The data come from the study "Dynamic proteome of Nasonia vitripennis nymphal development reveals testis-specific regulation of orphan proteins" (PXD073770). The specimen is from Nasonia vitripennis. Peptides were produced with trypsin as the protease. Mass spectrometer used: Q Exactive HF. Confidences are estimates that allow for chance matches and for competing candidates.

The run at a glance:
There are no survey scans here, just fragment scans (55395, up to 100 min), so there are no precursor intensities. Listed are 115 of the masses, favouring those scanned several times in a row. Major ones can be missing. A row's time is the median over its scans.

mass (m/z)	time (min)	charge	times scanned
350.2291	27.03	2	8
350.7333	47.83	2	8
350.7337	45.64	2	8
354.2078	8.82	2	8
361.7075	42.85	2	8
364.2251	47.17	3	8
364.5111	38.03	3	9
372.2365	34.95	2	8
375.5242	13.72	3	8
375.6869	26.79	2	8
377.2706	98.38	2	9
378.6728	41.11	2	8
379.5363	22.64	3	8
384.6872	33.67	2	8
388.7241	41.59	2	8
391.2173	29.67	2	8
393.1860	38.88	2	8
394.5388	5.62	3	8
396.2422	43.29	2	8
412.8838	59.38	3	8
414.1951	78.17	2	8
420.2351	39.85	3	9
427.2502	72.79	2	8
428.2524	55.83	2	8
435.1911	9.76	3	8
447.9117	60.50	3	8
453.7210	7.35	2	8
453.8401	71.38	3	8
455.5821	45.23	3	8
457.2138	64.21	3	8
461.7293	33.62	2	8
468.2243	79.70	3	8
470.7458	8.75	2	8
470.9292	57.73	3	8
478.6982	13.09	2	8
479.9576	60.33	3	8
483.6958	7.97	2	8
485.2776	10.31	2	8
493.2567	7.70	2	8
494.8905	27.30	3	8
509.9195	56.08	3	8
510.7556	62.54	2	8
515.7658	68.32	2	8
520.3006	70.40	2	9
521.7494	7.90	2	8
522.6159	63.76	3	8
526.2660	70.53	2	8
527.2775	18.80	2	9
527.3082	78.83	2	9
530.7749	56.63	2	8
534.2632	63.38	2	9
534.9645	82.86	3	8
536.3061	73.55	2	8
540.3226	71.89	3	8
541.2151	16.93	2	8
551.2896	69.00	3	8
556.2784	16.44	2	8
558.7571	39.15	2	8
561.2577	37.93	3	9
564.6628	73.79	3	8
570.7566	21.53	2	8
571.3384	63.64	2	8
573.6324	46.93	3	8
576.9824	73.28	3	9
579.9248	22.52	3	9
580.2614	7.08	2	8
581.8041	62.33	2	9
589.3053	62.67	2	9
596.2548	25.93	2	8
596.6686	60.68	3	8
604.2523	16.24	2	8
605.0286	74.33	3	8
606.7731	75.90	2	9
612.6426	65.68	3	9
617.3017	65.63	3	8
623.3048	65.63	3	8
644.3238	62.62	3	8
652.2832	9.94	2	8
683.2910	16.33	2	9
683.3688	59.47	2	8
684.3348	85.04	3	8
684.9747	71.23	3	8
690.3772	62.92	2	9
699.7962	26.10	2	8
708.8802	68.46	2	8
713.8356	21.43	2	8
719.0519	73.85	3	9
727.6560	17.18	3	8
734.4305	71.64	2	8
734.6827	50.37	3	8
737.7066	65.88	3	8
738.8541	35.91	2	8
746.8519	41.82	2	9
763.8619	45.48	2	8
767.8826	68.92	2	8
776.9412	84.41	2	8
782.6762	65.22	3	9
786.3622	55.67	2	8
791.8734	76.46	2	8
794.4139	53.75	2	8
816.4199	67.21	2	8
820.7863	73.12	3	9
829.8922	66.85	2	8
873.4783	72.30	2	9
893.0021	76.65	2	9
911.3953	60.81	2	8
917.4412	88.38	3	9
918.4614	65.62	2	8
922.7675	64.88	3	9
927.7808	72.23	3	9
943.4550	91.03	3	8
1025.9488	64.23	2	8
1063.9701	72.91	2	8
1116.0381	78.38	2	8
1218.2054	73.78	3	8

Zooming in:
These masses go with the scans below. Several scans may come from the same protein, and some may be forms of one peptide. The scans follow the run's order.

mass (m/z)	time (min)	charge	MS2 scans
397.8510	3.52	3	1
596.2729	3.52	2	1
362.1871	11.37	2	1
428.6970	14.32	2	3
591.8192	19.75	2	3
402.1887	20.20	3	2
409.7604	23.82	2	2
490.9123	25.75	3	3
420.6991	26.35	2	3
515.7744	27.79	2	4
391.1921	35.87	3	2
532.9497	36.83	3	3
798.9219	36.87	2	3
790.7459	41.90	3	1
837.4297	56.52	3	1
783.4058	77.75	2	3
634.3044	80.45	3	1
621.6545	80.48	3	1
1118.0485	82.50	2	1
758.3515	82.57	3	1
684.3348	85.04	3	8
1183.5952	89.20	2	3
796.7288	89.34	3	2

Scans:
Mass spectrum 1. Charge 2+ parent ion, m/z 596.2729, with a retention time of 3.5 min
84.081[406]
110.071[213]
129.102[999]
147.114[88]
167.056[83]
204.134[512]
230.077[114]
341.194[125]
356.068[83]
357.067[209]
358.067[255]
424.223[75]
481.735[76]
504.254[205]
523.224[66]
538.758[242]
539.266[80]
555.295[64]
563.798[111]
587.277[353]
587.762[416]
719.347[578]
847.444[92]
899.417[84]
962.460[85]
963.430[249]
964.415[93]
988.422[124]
Suggested sequence: DNDKSQYHGK (0.99)
From: Enolase (A0A7M7GCS8)
Fragment annotation:
mz,ion
129.102,y1-H2O
719.347,y6
204.134,y2
587.762,p-NH3^2+
84.081,immonium K-NH3
587.277,p-H2O^2+
538.758,y9^2+
110.071,immonium H
504.254,y4
341.194,y3
988.422,b8
230.077,b2
847.444,y7
147.114,y1
962.460,y8
481.735,y8^2+
424.223,y7^2+
523.224,b9^2+

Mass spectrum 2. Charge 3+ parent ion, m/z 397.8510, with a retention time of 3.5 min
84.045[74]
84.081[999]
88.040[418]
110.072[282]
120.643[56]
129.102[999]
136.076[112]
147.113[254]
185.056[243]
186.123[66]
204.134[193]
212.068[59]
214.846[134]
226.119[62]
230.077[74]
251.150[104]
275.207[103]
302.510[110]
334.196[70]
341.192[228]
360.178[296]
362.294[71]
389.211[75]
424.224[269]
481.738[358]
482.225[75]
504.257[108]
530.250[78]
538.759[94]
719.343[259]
Same neutral mass as scan 1, at another charge and at about the same time. The peaks in common include that scan's y1, y2, y3, y4, y6, y7^2+, y8^2+ and y9^2+.
Suggested sequence: DNDKSQYHGK (0.99)
From: Enolase (A0A7M7GCS8)
Fragment annotation:
mz,ion
84.081,immonium K-NH3
129.102,y1-H2O
88.040,a1
481.738,y8^2+
360.178,y6^2+
110.072,immonium H
424.224,y7^2+
719.343,y6
147.113,y1
341.192,y3
204.134,y2
136.076,immonium Y
504.257,y4
538.759,y9^2+
530.250,y9-NH3^2+
84.045,immonium Q-NH3
230.077,b2
186.123,y2-H2O
212.068,b2-H2O

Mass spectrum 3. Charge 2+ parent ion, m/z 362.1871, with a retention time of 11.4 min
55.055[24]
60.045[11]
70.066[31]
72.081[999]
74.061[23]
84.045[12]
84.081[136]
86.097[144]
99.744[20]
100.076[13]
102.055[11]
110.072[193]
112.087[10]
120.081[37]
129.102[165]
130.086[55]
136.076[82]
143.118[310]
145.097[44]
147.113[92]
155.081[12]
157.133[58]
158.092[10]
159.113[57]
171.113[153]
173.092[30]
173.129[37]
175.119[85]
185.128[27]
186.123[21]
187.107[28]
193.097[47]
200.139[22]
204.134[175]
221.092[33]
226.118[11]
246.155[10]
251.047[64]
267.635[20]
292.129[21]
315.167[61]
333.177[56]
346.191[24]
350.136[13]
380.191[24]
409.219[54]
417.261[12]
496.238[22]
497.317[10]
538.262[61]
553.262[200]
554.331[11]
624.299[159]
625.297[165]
Suggested sequence: VAGYEGK (0.99)
From: Enolase (A0A7M7GCS8)
Fragment annotation:
mz,ion
72.081,immonium V
143.118,a2
553.262,y5
204.134,y2
129.102,y1-H2O
624.299,y6
171.113,b2
84.081,immonium K-NH3
147.113,y1
136.076,immonium Y
315.167,y3-H2O
333.177,y3
130.086,y1-NH3
193.097,GY-CO internal
221.092,GY internal
187.107,y2-NH3
496.238,y4
200.139,a3
186.123,y2-H2O
292.129,AGY internal
350.136,GYE internal
84.045,immonium E-H2O
102.055,immonium E

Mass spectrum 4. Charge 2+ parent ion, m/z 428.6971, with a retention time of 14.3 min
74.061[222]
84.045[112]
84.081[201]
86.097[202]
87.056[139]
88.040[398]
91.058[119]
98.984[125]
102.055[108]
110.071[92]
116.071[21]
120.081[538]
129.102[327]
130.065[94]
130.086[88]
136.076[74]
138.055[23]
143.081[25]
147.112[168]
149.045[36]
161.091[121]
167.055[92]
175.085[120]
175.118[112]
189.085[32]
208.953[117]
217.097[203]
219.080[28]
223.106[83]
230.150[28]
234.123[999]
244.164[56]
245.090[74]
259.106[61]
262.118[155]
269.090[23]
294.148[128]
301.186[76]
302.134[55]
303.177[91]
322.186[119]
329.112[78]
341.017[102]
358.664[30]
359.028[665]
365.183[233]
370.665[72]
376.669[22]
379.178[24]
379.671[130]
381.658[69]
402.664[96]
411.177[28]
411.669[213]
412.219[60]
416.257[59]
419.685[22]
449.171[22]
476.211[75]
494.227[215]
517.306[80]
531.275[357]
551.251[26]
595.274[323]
Suggested sequence: NFTEAM[Oxidation]K (0.99)
From: Enolase (A0A7M7GCS8)
Fragment annotation:
mz,ion
234.123,a2
120.081,immonium F
531.275,y5-CH4SO
129.102,y1-H2O
595.274,y5
365.183,y3
74.061,immonium T
494.227,y4
84.081,immonium K-NH3
147.112,y1
262.118,b2
87.056,a1
294.148,y2
84.045,immonium E-H2O
102.055,immonium E
130.086,y1-NH3
301.186,y3-CH4SO
476.211,y4-H2O
245.090,b2-NH3
302.134,TEA internal
230.150,y2-CH4SO
449.171,TEAM[Oxidation] internal

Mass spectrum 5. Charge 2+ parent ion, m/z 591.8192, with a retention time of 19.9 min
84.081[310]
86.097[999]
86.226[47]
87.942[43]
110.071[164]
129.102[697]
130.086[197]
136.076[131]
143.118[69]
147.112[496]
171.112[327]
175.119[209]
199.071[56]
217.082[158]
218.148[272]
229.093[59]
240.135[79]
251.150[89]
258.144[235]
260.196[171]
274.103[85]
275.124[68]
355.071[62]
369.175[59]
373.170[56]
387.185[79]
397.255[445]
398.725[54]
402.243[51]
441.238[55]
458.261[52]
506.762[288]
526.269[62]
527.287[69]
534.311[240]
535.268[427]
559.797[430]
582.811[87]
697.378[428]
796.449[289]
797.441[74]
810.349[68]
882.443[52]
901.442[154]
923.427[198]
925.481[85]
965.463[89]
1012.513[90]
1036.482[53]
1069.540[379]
Suggested sequence: IGSEVYHHLK (0.99)
From: Enolase (A0A7M7GCS8)
Fragment annotation:
mz,ion
86.097,immonium L/I
129.102,y1-H2O
147.112,y1
397.255,y3
697.378,y5
535.268,y9^2+
1069.540,y9
171.112,b2
84.081,immonium K-NH3
796.449,y6
506.762,y8^2+
534.311,y4
258.144,b3
923.427,b8
130.086,y1-NH3
260.196,y2
110.071,immonium H
217.082,SE internal
136.076,immonium Y
1012.513,y8
251.150,HL internal
582.811,p-H2O^2+
274.103,GSE internal
925.481,y7
387.185,b4
240.135,b3-H2O
143.118,a2
275.124,HH internal
526.269,y9-H2O^2+
369.175,b4-H2O
199.071,SE-H2O internal
373.170,GSEV internal
398.725,y6^2+

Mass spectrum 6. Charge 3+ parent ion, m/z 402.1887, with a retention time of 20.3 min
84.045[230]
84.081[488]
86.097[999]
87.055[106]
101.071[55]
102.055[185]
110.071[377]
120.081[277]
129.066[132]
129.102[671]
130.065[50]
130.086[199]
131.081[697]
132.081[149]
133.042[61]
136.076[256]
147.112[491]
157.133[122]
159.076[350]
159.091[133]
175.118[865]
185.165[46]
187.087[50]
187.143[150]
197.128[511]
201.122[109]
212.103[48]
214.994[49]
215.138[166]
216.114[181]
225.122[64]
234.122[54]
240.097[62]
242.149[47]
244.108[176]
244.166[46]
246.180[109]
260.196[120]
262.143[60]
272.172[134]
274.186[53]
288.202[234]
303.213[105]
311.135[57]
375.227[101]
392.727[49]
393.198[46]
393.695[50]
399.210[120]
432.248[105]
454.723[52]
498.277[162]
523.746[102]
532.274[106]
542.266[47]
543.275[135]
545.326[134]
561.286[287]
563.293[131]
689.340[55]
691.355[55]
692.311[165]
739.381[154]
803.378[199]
Suggested sequence: SAGWGTM[Oxidation]VSHR (0.99)
From: Enolase (A0A7M7GCS8)
Fragment annotation:
mz,ion
175.118,y1
131.081,a2
110.071,immonium H
159.076,b2
803.378,y7
498.277,y4
739.381,y7-CH4SO
159.091,immonium W
399.210,y3
523.746,y9^2+

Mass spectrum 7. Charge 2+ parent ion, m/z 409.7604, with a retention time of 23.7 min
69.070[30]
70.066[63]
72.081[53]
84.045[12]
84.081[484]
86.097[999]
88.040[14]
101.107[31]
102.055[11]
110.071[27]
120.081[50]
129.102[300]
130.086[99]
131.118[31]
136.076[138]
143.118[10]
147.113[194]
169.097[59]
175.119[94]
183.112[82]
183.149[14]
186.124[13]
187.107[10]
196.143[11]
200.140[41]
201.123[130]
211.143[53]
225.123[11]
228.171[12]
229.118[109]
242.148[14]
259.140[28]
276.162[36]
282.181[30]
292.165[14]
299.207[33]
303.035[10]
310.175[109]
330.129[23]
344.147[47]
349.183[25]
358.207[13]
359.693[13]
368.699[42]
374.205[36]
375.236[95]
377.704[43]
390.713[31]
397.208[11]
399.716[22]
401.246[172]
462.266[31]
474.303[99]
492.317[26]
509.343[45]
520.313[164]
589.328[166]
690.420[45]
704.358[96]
Suggested sequence: KGIPLYK (0.99)
From: Enolase (A0A7M7GCS8)
Fragment annotation:
mz,ion
86.097,immonium L/I
84.081,immonium K-NH3
129.102,y1-H2O
147.113,y1
401.246,p-NH3^2+
520.313,y4
136.076,immonium Y
310.175,y2
130.086,y1-NH3
70.066,immonium P
169.097,b2-NH3
211.143,IP internal
690.420,y6
509.343,b5
374.205,PLY internal
299.207,b3
101.107,a1
282.181,b3-NH3
492.317,b5-NH3
183.149,IP-CO internal
292.165,y2-H2O
186.124,b2
Probably co-isolated: IDDVVTR [z=2] - y1 175.119, b2 229.118, b3 344.147, y3 375.236, y4 474.303, y5 589.328, y6 704.358

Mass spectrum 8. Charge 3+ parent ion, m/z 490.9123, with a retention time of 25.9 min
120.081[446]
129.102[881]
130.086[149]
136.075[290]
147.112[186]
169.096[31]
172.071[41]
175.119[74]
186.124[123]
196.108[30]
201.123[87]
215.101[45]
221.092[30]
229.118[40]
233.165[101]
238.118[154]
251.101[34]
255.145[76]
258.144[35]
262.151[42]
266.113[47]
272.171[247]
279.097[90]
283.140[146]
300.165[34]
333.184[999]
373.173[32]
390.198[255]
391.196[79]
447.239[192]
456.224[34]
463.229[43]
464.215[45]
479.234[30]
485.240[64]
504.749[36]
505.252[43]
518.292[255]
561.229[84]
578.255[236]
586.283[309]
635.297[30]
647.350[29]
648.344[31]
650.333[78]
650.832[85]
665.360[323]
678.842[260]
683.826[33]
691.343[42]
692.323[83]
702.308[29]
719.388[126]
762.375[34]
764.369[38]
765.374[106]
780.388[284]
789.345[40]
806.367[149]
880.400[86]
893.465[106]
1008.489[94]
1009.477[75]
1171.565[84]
Suggested sequence: NGKYDLDFKNEK (0.99)
From: Enolase (A0A7M7GCS8)
Fragment annotation:
mz,ion
333.184,y5^2+
129.102,y1-H2O
120.081,immonium F
665.360,y5
586.283,y9^2+
136.075,immonium Y
780.388,y6
678.842,y11^2+
390.198,y3
518.292,y4
272.171,a3
578.255,b5
447.239,y7^2+
147.112,y1
806.367,b7
130.086,y1-NH3
283.140,b3-NH3
186.124,GK internal
893.465,y7
1008.489,y8
279.097,YD internal
201.123,DL-CO internal
650.832,y10^2+ 13C
1171.565,y9
561.229,b5-NH3
391.196,DFK internal
650.333,y10^2+
485.240,p-NH3^3+
464.215,GKYD internal
505.252,y8^2+ 13C
463.229,b4
691.343,b6
172.071,b2
229.118,DL internal
789.345,b7-NH3
504.749,y8^2+
258.144,y2-H2O
300.165,b3
762.375,y6-H2O
251.101,YD-CO internal
373.173,y3-NH3
647.350,y5-H2O

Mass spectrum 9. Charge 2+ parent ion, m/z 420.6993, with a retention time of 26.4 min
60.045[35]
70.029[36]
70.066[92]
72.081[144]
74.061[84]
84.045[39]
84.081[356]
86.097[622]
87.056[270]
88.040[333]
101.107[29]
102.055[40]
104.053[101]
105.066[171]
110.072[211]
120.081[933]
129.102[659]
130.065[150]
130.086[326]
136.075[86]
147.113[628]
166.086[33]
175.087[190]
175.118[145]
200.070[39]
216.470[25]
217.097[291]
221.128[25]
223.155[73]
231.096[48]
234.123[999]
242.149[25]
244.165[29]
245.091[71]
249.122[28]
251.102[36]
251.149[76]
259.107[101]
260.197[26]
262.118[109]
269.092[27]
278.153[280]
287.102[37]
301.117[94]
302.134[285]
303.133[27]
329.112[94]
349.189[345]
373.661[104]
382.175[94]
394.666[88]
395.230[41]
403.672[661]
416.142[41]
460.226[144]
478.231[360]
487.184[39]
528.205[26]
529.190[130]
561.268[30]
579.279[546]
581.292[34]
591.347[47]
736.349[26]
Compared with scan 4, the neutral mass is about 16.00 Da lighter. Shared peaks include scan 4's b2 and y1. Shifted by that mass: that scan's y2 to 278.153, y3 to 349.189, y4 to 478.231, y5 to 579.279.
Suggested sequence: NFTEAMK (0.99)
From: Enolase (A0A7M7GCS8)
Fragment annotation:
mz,ion
234.123,a2
120.081,immonium F
129.102,y1-H2O
147.113,y1
579.279,y5
478.231,y4
84.081,immonium K-NH3
349.189,y3
130.086,y1-NH3
302.134,TEA internal
278.153,y2
87.056,a1
460.226,y4-H2O
262.118,b2
104.053,immonium M
74.061,immonium T
245.091,b2-NH3
231.096,TE internal
102.055,immonium E
84.045,immonium E-H2O
561.268,y5-H2O
101.107,immonium K
249.122,FT internal
221.128,FT-CO internal

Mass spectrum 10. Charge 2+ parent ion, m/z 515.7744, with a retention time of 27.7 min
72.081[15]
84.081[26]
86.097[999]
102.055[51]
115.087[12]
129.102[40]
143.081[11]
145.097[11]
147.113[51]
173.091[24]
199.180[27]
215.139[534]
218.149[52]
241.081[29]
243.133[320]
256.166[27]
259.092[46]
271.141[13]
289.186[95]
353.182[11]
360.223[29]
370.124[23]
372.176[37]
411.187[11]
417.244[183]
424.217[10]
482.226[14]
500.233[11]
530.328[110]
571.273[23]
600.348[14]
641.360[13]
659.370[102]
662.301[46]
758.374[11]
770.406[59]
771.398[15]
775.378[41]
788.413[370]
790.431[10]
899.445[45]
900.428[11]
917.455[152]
Suggested sequence: IEEELGAAAK (0.99)
From: Enolase (A0A7M7GCS8)
Fragment annotation:
mz,ion
86.097,immonium L/I
215.139,a2
788.413,y8
243.133,b2
417.244,y5
917.455,y9
530.328,y6
659.370,y7
289.186,y3
770.406,y8-H2O
218.149,y2
102.055,immonium E
147.113,y1
259.092,EE internal
899.445,y9-H2O
129.102,y1-H2O
372.176,b3
360.223,y4
241.081,EE-H2O internal
84.081,immonium K-NH3
271.141,GAAA internal
641.360,y7-H2O
115.087,AA-CO internal
143.081,AA internal
900.428,y9-NH3

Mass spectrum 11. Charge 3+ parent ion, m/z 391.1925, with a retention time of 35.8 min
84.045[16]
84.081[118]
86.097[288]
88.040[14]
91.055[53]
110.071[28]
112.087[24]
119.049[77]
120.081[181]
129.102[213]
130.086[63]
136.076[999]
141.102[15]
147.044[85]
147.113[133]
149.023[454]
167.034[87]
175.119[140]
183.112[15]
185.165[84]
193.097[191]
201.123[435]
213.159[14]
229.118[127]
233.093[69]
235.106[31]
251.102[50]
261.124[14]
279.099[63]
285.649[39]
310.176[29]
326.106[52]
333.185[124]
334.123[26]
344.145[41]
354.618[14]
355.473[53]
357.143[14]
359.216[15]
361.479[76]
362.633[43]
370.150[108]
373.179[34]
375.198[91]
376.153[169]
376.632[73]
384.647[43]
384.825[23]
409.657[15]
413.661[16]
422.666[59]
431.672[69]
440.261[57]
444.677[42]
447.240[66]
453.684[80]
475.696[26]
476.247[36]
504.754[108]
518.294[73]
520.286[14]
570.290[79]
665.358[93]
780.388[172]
Relative to scan 8, the neutral mass is about 299.16 Da lighter. Shared peaks include that scan's y1, y4, y5, y5^2+, y6, y7^2+ and y8^2+. Moved by the same mass: that scan's b5 to 279.099 (b2 here).
Suggested sequence: YDLDFKNEK (0.99)
From: Enolase (A0A7M7GCS8)
Fragment annotation:
mz,ion
136.076,immonium Y
86.097,immonium L/I
129.102,y1-H2O
120.081,immonium F
780.388,y6
147.113,y1
333.185,y5^2+
84.081,immonium K-NH3
504.754,y8^2+
665.358,y5
518.294,y4
447.240,y7^2+
130.086,y1-NH3
279.099,b2
251.102,a2
344.145,DLD internal
84.045,immonium E-H2O
88.040,immonium D

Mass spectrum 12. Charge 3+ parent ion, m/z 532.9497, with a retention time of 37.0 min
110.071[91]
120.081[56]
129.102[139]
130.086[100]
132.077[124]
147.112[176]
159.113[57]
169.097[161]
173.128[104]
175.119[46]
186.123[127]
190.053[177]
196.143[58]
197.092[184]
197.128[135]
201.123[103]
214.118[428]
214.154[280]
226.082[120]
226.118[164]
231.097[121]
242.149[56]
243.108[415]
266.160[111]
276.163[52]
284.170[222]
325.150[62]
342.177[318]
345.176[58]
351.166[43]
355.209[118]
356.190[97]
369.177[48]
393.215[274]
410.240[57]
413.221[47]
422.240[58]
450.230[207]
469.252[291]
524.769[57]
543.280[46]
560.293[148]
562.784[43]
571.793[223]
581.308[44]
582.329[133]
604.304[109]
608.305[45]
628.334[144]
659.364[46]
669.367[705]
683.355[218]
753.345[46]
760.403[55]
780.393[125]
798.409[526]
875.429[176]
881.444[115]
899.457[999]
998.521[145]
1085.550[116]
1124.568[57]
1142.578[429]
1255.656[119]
Suggested sequence: VNQIGSVTESINAHK (0.99)
From: Enolase (A0A7M7GCS8)
Fragment annotation:
mz,ion
899.457,y8
669.367,y6
798.409,y7
1142.578,y11
214.118,b2
243.108,NQ internal
342.177,b3
469.252,y4
214.154,QI-CO internal
571.793,y11^2+
284.170,y2
683.355,y13-H2O^2+
450.230,y8^2+
197.092,b2-NH3
147.112,y1
998.521,y9
628.334,y12^2+
129.102,y1-H2O
582.329,y5
186.123,a2
780.393,y7-H2O
231.097,TE internal
1255.656,y12
355.209,y3
1085.550,y10
881.444,y8-H2O
266.160,y2-H2O
173.128,VT-CO internal
201.123,VT internal
130.086,y1-NH3
356.190,NQI internal
110.071,immonium H
325.150,b3-NH3
345.176,GSVT internal
1124.568,y11-H2O
242.149,QI internal
543.280,y10^2+
581.308,b6-H2O
562.784,y11-H2O^2+

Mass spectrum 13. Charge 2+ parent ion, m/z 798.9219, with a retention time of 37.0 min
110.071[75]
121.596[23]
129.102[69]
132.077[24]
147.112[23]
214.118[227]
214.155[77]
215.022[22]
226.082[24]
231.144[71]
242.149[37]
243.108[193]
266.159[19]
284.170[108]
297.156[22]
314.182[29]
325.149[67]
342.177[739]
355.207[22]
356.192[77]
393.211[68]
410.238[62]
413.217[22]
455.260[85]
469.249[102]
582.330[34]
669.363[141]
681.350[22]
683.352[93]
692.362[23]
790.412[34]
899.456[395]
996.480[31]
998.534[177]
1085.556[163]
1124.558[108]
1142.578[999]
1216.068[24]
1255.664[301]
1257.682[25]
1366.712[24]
The same neutral mass as scan 12, in a different charge state and at about the same time. Shared peaks include that scan's y4, y5, y6, y8, y9, y10, y11 and y12.
Suggested sequence: VNQIGSVTESINAHK (0.99)
From: Enolase (A0A7M7GCS8)
Fragment annotation:
mz,ion
1142.578,y11
342.177,b3
899.456,y8
1255.664,y12
214.118,b2
243.108,NQ internal
998.534,y9
1085.556,y10
669.363,y6
284.170,y2
1124.558,y11-H2O
469.249,y4
683.352,y13-H2O^2+
455.260,b4
214.155,QI-CO internal
356.192,NQI internal
110.071,immonium H
129.102,y1-H2O
325.149,b3-NH3
242.149,QI internal
582.330,y5
790.412,p-NH3^2+
314.182,a3
692.362,y13^2+
147.112,y1
355.207,y3
681.350,b7-NH3
266.159,y2-H2O

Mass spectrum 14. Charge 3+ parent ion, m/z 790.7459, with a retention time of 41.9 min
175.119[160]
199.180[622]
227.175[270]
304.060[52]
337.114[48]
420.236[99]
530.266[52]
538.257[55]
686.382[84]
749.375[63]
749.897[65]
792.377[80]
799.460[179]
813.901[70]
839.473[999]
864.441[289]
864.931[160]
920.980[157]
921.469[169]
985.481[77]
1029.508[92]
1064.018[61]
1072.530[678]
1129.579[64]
Suggested sequence: ILSSELTENSQNSKPPSQAALR (0.90)
From: Cilia- and flagella-associated protein 69 ARM repeats domain-containing protein (A0A7M7PWU5)
Fragment annotation:
mz,ion
839.473,y8
1072.530,y20^2+
199.180,a2
864.441,y16^2+
227.175,b2
175.119,y1
920.980,y17^2+
420.236,y8^2+
985.481,y18^2+
813.901,y15^2+
1064.018,y20-NH3^2+

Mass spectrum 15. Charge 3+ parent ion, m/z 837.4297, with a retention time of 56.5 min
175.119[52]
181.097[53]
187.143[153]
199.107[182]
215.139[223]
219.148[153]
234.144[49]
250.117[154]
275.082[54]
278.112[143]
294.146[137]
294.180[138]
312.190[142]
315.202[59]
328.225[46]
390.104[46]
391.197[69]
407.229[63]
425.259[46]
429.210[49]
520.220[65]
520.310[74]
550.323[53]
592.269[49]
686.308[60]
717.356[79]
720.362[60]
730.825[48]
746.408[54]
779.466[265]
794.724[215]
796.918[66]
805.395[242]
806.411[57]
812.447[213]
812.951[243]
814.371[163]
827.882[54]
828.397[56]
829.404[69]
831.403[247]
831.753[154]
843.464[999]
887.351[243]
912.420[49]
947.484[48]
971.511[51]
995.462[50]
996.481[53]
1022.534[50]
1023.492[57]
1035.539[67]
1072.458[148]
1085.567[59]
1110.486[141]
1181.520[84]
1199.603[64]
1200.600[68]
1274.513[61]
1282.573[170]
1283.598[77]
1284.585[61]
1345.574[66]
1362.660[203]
Suggested sequence: unknown

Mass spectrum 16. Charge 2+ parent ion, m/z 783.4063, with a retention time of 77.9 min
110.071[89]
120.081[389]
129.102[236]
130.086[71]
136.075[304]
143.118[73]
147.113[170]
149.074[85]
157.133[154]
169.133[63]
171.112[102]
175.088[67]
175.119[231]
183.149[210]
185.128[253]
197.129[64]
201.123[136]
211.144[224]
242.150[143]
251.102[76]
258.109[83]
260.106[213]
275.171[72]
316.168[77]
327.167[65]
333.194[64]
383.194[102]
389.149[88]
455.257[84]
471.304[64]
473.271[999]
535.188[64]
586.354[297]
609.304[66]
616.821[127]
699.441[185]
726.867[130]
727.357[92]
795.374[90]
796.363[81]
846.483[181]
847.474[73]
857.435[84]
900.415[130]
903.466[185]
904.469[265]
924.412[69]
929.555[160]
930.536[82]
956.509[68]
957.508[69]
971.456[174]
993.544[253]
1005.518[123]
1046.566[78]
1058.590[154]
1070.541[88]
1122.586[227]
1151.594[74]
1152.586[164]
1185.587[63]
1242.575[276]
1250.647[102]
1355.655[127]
Suggested sequence: LAMQEFM[Oxidation]ILPTGAK (0.99)
From: Enolase (A0A7M7GCS8)
Fragment annotation:
mz,ion
473.271,y5
120.081,immonium F
586.354,y6
993.544,y9
185.128,b2
129.102,y1-H2O
1122.586,y10
260.106,MQ internal
699.441,y7
846.483,y8
147.113,y1
157.133,a2
1058.590,y10-CH4SO
201.123,y2-NH3
726.867,y13^2+
616.821,y11-H2O^2+
1250.647,y11
389.149,MQE internal
455.257,y5-H2O
258.109,QE internal
316.168,b3
275.171,y3
130.086,y1-NH3
327.167,PTGA internal
Probably co-isolated: LPIGDVATQYFADR [z=2] - y1 175.119, b2 211.144, y7 900.415, y8 971.456, y11 1242.575, y12 1355.655

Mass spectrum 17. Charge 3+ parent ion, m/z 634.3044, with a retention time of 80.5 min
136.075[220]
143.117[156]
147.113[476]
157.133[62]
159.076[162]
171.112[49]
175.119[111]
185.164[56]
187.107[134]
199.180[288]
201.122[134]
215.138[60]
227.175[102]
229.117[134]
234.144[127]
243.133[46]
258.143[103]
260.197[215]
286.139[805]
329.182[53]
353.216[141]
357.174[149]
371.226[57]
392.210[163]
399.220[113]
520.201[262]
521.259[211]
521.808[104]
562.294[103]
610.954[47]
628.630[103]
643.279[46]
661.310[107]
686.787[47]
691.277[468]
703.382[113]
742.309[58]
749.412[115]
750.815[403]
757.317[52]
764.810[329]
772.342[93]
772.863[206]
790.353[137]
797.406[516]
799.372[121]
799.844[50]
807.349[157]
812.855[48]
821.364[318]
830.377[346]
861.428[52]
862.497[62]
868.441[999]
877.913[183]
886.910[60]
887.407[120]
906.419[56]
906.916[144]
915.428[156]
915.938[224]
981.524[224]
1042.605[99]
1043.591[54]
Suggested sequence: AGIDATQQTDIDNFLLK plus a calcium ion in place of two protons (+37.947 Da), site not determined (0.90)
From: Enolase (A0A7M7GCS8)
Fragment annotation:
mz,ion
286.139,GID internal
147.113,y1
830.377,y14^2+
821.364,y14-H2O^2+
260.197,y2
772.863,y13^2+
877.913,y15-H2O^2+
915.428,y16^2+
357.174,b4
906.916,y16-NH3^2+
887.407,y15^2+ 13C
749.412,y6
628.630,p-NH3^3+
862.497,y7
886.910,y15^2+
906.419,y16-H2O^2+
329.182,a4

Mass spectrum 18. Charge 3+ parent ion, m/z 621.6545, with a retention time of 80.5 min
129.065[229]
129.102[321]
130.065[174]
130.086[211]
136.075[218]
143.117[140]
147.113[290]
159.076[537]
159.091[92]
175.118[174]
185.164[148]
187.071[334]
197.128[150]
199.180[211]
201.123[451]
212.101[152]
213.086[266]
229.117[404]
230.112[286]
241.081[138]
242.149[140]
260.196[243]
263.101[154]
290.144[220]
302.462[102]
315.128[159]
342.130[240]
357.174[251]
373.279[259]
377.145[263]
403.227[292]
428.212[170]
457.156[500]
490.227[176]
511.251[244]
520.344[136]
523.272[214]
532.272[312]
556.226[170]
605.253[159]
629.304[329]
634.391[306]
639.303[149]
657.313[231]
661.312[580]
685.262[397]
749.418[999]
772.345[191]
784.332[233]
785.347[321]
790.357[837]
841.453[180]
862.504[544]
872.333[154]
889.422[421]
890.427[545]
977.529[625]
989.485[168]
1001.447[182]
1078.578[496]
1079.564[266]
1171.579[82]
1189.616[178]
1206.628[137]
Relative to scan 17, the neutral mass is about 37.95 Da lighter. The peaks in common include that scan's b4, y1, y2, y6 and y7.
Suggested sequence: AGIDATQQTDIDNFLLK (0.99)
From: Enolase (A0A7M7GCS8)
Fragment annotation:
mz,ion
749.418,y6
977.529,y8
862.504,y7
1078.578,y9
129.102,y1-H2O
634.391,y5
147.113,y1
377.145,DNF internal
373.279,y3
357.174,b4
511.251,b6-H2O
260.196,y2
657.313,b7
129.065,b2
130.086,y1-NH3
1001.447,b10
1189.616,y10-NH3
490.227,IDNF internal
428.212,b5
639.303,b7-H2O
242.149,b3
1206.628,y10
520.344,y4
Probably co-isolated: DAPDEDVEVVEEELRD [z=3] - b2 187.071, y2 290.144, y3 403.227, y4 532.272, y5 661.312, y6 790.357, y7 889.422

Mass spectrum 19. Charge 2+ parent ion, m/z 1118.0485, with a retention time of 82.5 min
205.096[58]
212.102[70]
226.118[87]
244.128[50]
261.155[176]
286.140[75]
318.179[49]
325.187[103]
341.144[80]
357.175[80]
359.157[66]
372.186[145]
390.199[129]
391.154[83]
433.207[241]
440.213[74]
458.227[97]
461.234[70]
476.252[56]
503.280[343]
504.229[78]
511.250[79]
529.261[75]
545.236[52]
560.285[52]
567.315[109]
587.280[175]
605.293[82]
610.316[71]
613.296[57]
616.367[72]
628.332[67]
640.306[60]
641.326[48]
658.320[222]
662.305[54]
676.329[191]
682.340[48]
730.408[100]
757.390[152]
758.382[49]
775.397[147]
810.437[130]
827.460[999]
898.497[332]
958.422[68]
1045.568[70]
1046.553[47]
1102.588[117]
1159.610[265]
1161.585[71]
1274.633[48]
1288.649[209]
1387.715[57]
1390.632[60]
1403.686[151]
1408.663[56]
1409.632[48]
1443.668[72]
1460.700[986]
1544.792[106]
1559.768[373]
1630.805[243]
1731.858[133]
Suggested sequence: FGLDATAVGDEGGFAPNILENK (0.99)
From: Enolase (A0A7M7GCS8)
Fragment annotation:
mz,ion
827.460,y7
1460.700,y14
1559.768,y15
503.280,y4
898.497,y8
1159.610,y11
1630.805,y16
433.207,b4
658.320,b7-H2O
1288.649,y12
676.329,b7
261.155,y2
587.280,b6-H2O
757.390,b8-H2O
1403.686,y13
775.397,b8
372.186,y3-H2O
1731.858,y17
810.437,y7-NH3
390.199,y3
1102.588,y10
567.315,PNILE internal
325.187,PNI internal
730.408,y6
605.293,b6
357.175,LEN internal
286.140,GLD internal
1443.668,y14-NH3
616.367,y5
212.102,PN internal
1045.568,y9
359.157,DATA internal
1390.632,b15-H2O
205.096,b2
244.128,y2-NH3
318.179,b3

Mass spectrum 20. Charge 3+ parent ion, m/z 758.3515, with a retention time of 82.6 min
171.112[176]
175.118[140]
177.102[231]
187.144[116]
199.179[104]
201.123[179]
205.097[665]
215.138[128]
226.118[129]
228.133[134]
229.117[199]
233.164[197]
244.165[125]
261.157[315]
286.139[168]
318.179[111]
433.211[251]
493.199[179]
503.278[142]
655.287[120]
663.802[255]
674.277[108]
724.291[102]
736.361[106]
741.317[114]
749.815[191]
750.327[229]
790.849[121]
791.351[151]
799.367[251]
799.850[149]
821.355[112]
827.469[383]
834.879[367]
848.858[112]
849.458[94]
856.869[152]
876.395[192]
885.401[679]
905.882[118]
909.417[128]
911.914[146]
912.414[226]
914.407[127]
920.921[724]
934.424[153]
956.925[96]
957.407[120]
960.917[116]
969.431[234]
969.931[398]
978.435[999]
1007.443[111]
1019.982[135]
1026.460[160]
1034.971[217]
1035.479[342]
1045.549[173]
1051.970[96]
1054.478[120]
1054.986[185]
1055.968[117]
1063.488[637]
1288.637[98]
Relative to scan 19, the neutral mass is about 37.95 Da heavier. Recurring here: scan 19's b2, b3, b4, y2, y4, y7 and y9.
Suggested sequence: FGLDATAVGDEGGFAPNILENK with a calcium ion in place of two protons (+37.947 Da) (unlocalised) (0.90)
From: Enolase (A0A7M7GCS8)
Fragment annotation:
mz,ion
978.435,y19^2+
920.921,y18^2+
885.401,y17^2+
205.097,b2
1063.488,y21^2+
969.931,y19-NH3^2+
827.469,y7
834.879,y16^2+
1035.479,y20^2+ 13C
261.157,y2
663.802,y12^2+
799.367,y15^2+
433.211,b4
969.431,y19-H2O^2+
177.102,a2
912.414,y18-NH3^2+
1034.971,y20^2+
229.117,LD internal
876.395,y17-H2O^2+
749.815,y14^2+
1054.986,y21-NH3^2+
201.123,LD-CO internal
171.112,GL internal
1045.549,y9
286.139,GLD internal
1026.460,y20-NH3^2+
791.351,y15-NH3^2+ 13C
911.914,y18-H2O^2+
503.278,y4
228.133,NI internal
790.849,y15-NH3^2+
1054.478,y21-H2O^2+
655.287,y12-NH3^2+
741.317,y14-NH3^2+
318.179,b3

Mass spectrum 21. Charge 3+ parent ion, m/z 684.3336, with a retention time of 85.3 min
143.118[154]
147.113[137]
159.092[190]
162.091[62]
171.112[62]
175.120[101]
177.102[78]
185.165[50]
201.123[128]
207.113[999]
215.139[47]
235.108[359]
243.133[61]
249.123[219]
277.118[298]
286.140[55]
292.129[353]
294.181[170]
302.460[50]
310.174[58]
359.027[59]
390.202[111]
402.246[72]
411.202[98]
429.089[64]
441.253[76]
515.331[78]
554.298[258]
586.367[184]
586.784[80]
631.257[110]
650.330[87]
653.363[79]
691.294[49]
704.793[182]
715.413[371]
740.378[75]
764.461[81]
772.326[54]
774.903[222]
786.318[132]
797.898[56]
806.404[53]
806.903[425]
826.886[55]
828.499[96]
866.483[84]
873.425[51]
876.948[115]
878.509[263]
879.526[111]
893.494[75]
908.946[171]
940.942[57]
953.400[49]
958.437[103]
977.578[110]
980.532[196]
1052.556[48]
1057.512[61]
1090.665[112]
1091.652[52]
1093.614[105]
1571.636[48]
Suggested sequence: GIDIEDITHVFNYDFPR (0.90)
From: RNA helicase (A0A7M7H7Y5)
Fragment annotation:
mz,ion
143.118,a2
958.437,y7
175.120,y1
171.112,b2
1057.512,y8
940.942,y15^2+
826.886,y13^2+
286.140,b3

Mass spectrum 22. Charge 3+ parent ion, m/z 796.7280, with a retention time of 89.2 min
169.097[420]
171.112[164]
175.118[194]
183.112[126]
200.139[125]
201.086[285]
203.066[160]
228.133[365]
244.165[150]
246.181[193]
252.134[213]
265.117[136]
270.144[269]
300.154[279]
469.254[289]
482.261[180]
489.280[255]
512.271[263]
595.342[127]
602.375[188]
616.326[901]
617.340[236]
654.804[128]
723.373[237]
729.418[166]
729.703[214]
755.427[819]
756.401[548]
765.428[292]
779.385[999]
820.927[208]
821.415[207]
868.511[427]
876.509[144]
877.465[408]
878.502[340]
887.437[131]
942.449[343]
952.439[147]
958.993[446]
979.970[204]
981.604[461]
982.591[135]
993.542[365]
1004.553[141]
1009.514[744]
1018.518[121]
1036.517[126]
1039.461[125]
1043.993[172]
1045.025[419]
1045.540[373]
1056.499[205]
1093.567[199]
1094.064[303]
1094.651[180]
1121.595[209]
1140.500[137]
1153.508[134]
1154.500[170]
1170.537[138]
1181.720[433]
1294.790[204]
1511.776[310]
Suggested sequence: not identified

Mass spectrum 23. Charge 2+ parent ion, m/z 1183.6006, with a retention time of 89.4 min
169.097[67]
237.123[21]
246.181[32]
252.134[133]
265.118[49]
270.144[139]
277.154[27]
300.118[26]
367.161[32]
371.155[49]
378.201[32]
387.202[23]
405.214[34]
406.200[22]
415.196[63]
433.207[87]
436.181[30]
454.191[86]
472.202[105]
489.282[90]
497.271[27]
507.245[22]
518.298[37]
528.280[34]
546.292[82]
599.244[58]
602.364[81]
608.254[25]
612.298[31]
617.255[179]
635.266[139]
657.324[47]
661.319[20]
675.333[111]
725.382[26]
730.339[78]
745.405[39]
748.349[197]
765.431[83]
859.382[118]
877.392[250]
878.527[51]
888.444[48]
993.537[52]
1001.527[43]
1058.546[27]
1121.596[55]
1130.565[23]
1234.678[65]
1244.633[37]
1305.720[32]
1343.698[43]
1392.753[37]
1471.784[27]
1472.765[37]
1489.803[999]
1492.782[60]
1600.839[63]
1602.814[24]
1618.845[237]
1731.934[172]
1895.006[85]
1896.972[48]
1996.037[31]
Suggested sequence: SDPATYLEPSALQDLYLGWVK (0.99)
From: Enolase (A0A7M7GCS8)
Fragment annotation:
mz,ion
1489.803,y13
877.392,b8
1618.845,y14
748.349,b7
617.255,b6-H2O
1731.934,y15
635.266,b6
270.144,PAT internal
252.134,PAT-H2O internal
859.382,b8-H2O
675.333,PATYLE internal
472.202,b5
489.282,y4
433.207,PATY internal
454.191,b5-H2O
1895.006,y16
765.431,y6
546.292,PATYL internal
602.364,y5
730.339,b7-H2O
169.097,PA internal
1234.678,y10
1600.839,y14-H2O
1121.596,y9
993.537,y8
265.118,TY internal
371.155,b4
745.405,y13^2+
1472.765,y13-NH3
1392.753,y12
1305.720,y11
378.201,TYL internal
246.181,y2
1996.037,y17
612.298,PSALQD internal
277.154,YL internal
497.271,PSALQ internal
1471.784,y13-H2O
300.118,b3
507.245,TYLE internal
237.123,TY-CO internal

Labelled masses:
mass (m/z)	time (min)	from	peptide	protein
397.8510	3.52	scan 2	DNDKSQYHGK	Enolase (A0A7M7GCS8)
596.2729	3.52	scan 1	DNDKSQYHGK	Enolase (A0A7M7GCS8)
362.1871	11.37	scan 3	VAGYEGK	Enolase (A0A7M7GCS8)
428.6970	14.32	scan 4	NFTEAM[Oxidation]K	Enolase (A0A7M7GCS8)
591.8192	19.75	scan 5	IGSEVYHHLK	Enolase (A0A7M7GCS8)
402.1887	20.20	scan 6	SAGWGTM[Oxidation]VSHR	Enolase (A0A7M7GCS8)
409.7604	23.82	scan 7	KGIPLYK	Enolase (A0A7M7GCS8)
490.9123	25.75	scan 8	NGKYDLDFKNEK	Enolase (A0A7M7GCS8)
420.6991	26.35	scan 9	NFTEAMK	Enolase (A0A7M7GCS8)
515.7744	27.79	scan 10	IEEELGAAAK	Enolase (A0A7M7GCS8)
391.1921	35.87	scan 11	YDLDFKNEK	Enolase (A0A7M7GCS8)
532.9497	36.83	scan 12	VNQIGSVTESINAHK	Enolase (A0A7M7GCS8)
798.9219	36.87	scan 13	VNQIGSVTESINAHK	Enolase (A0A7M7GCS8)
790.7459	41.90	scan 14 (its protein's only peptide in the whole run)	ILSSELTENSQNSKPPSQAALR	Cilia- and flagella-associated protein 69 ARM repeats domain-containing protein (A0A7M7PWU5) (rests on one peptide)
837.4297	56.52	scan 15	unlabelled	-
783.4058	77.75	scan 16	LAMQEFM[Oxidation]ILPTGAK	Enolase (A0A7M7GCS8)
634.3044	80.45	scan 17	AGIDATQQTDIDNFLLK plus a calcium ion in place of two protons (+37.947 Da), site not determined	Enolase (A0A7M7GCS8)
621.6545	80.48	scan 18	AGIDATQQTDIDNFLLK	Enolase (A0A7M7GCS8)
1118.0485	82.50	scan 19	FGLDATAVGDEGGFAPNILENK	Enolase (A0A7M7GCS8)
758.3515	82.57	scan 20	FGLDATAVGDEGGFAPNILENK + a calcium ion in place of two protons (+37.947 Da) (site open)	Enolase (A0A7M7GCS8)
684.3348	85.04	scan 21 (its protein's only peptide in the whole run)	GIDIEDITHVFNYDFPR	RNA helicase (A0A7M7H7Y5) (rests on one peptide)
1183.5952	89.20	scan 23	SDPATYLEPSALQDLYLGWVK	Enolase (A0A7M7GCS8)
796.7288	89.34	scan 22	unlabelled	-

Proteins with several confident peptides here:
- Scans 1, 2, 3, 4, 5, 6, 7, 8, 9, 10, 11, 12, 13, 16, 17, 18, 19, 20 and 23: 14 peptides of Enolase (A0A7M7GCS8). These scans cover residues 117-126, 146-162, 192-198, 229-259, 266-287, 299-305, 320-352, 411-425, 429-439 and 480-489 of its 500 residues.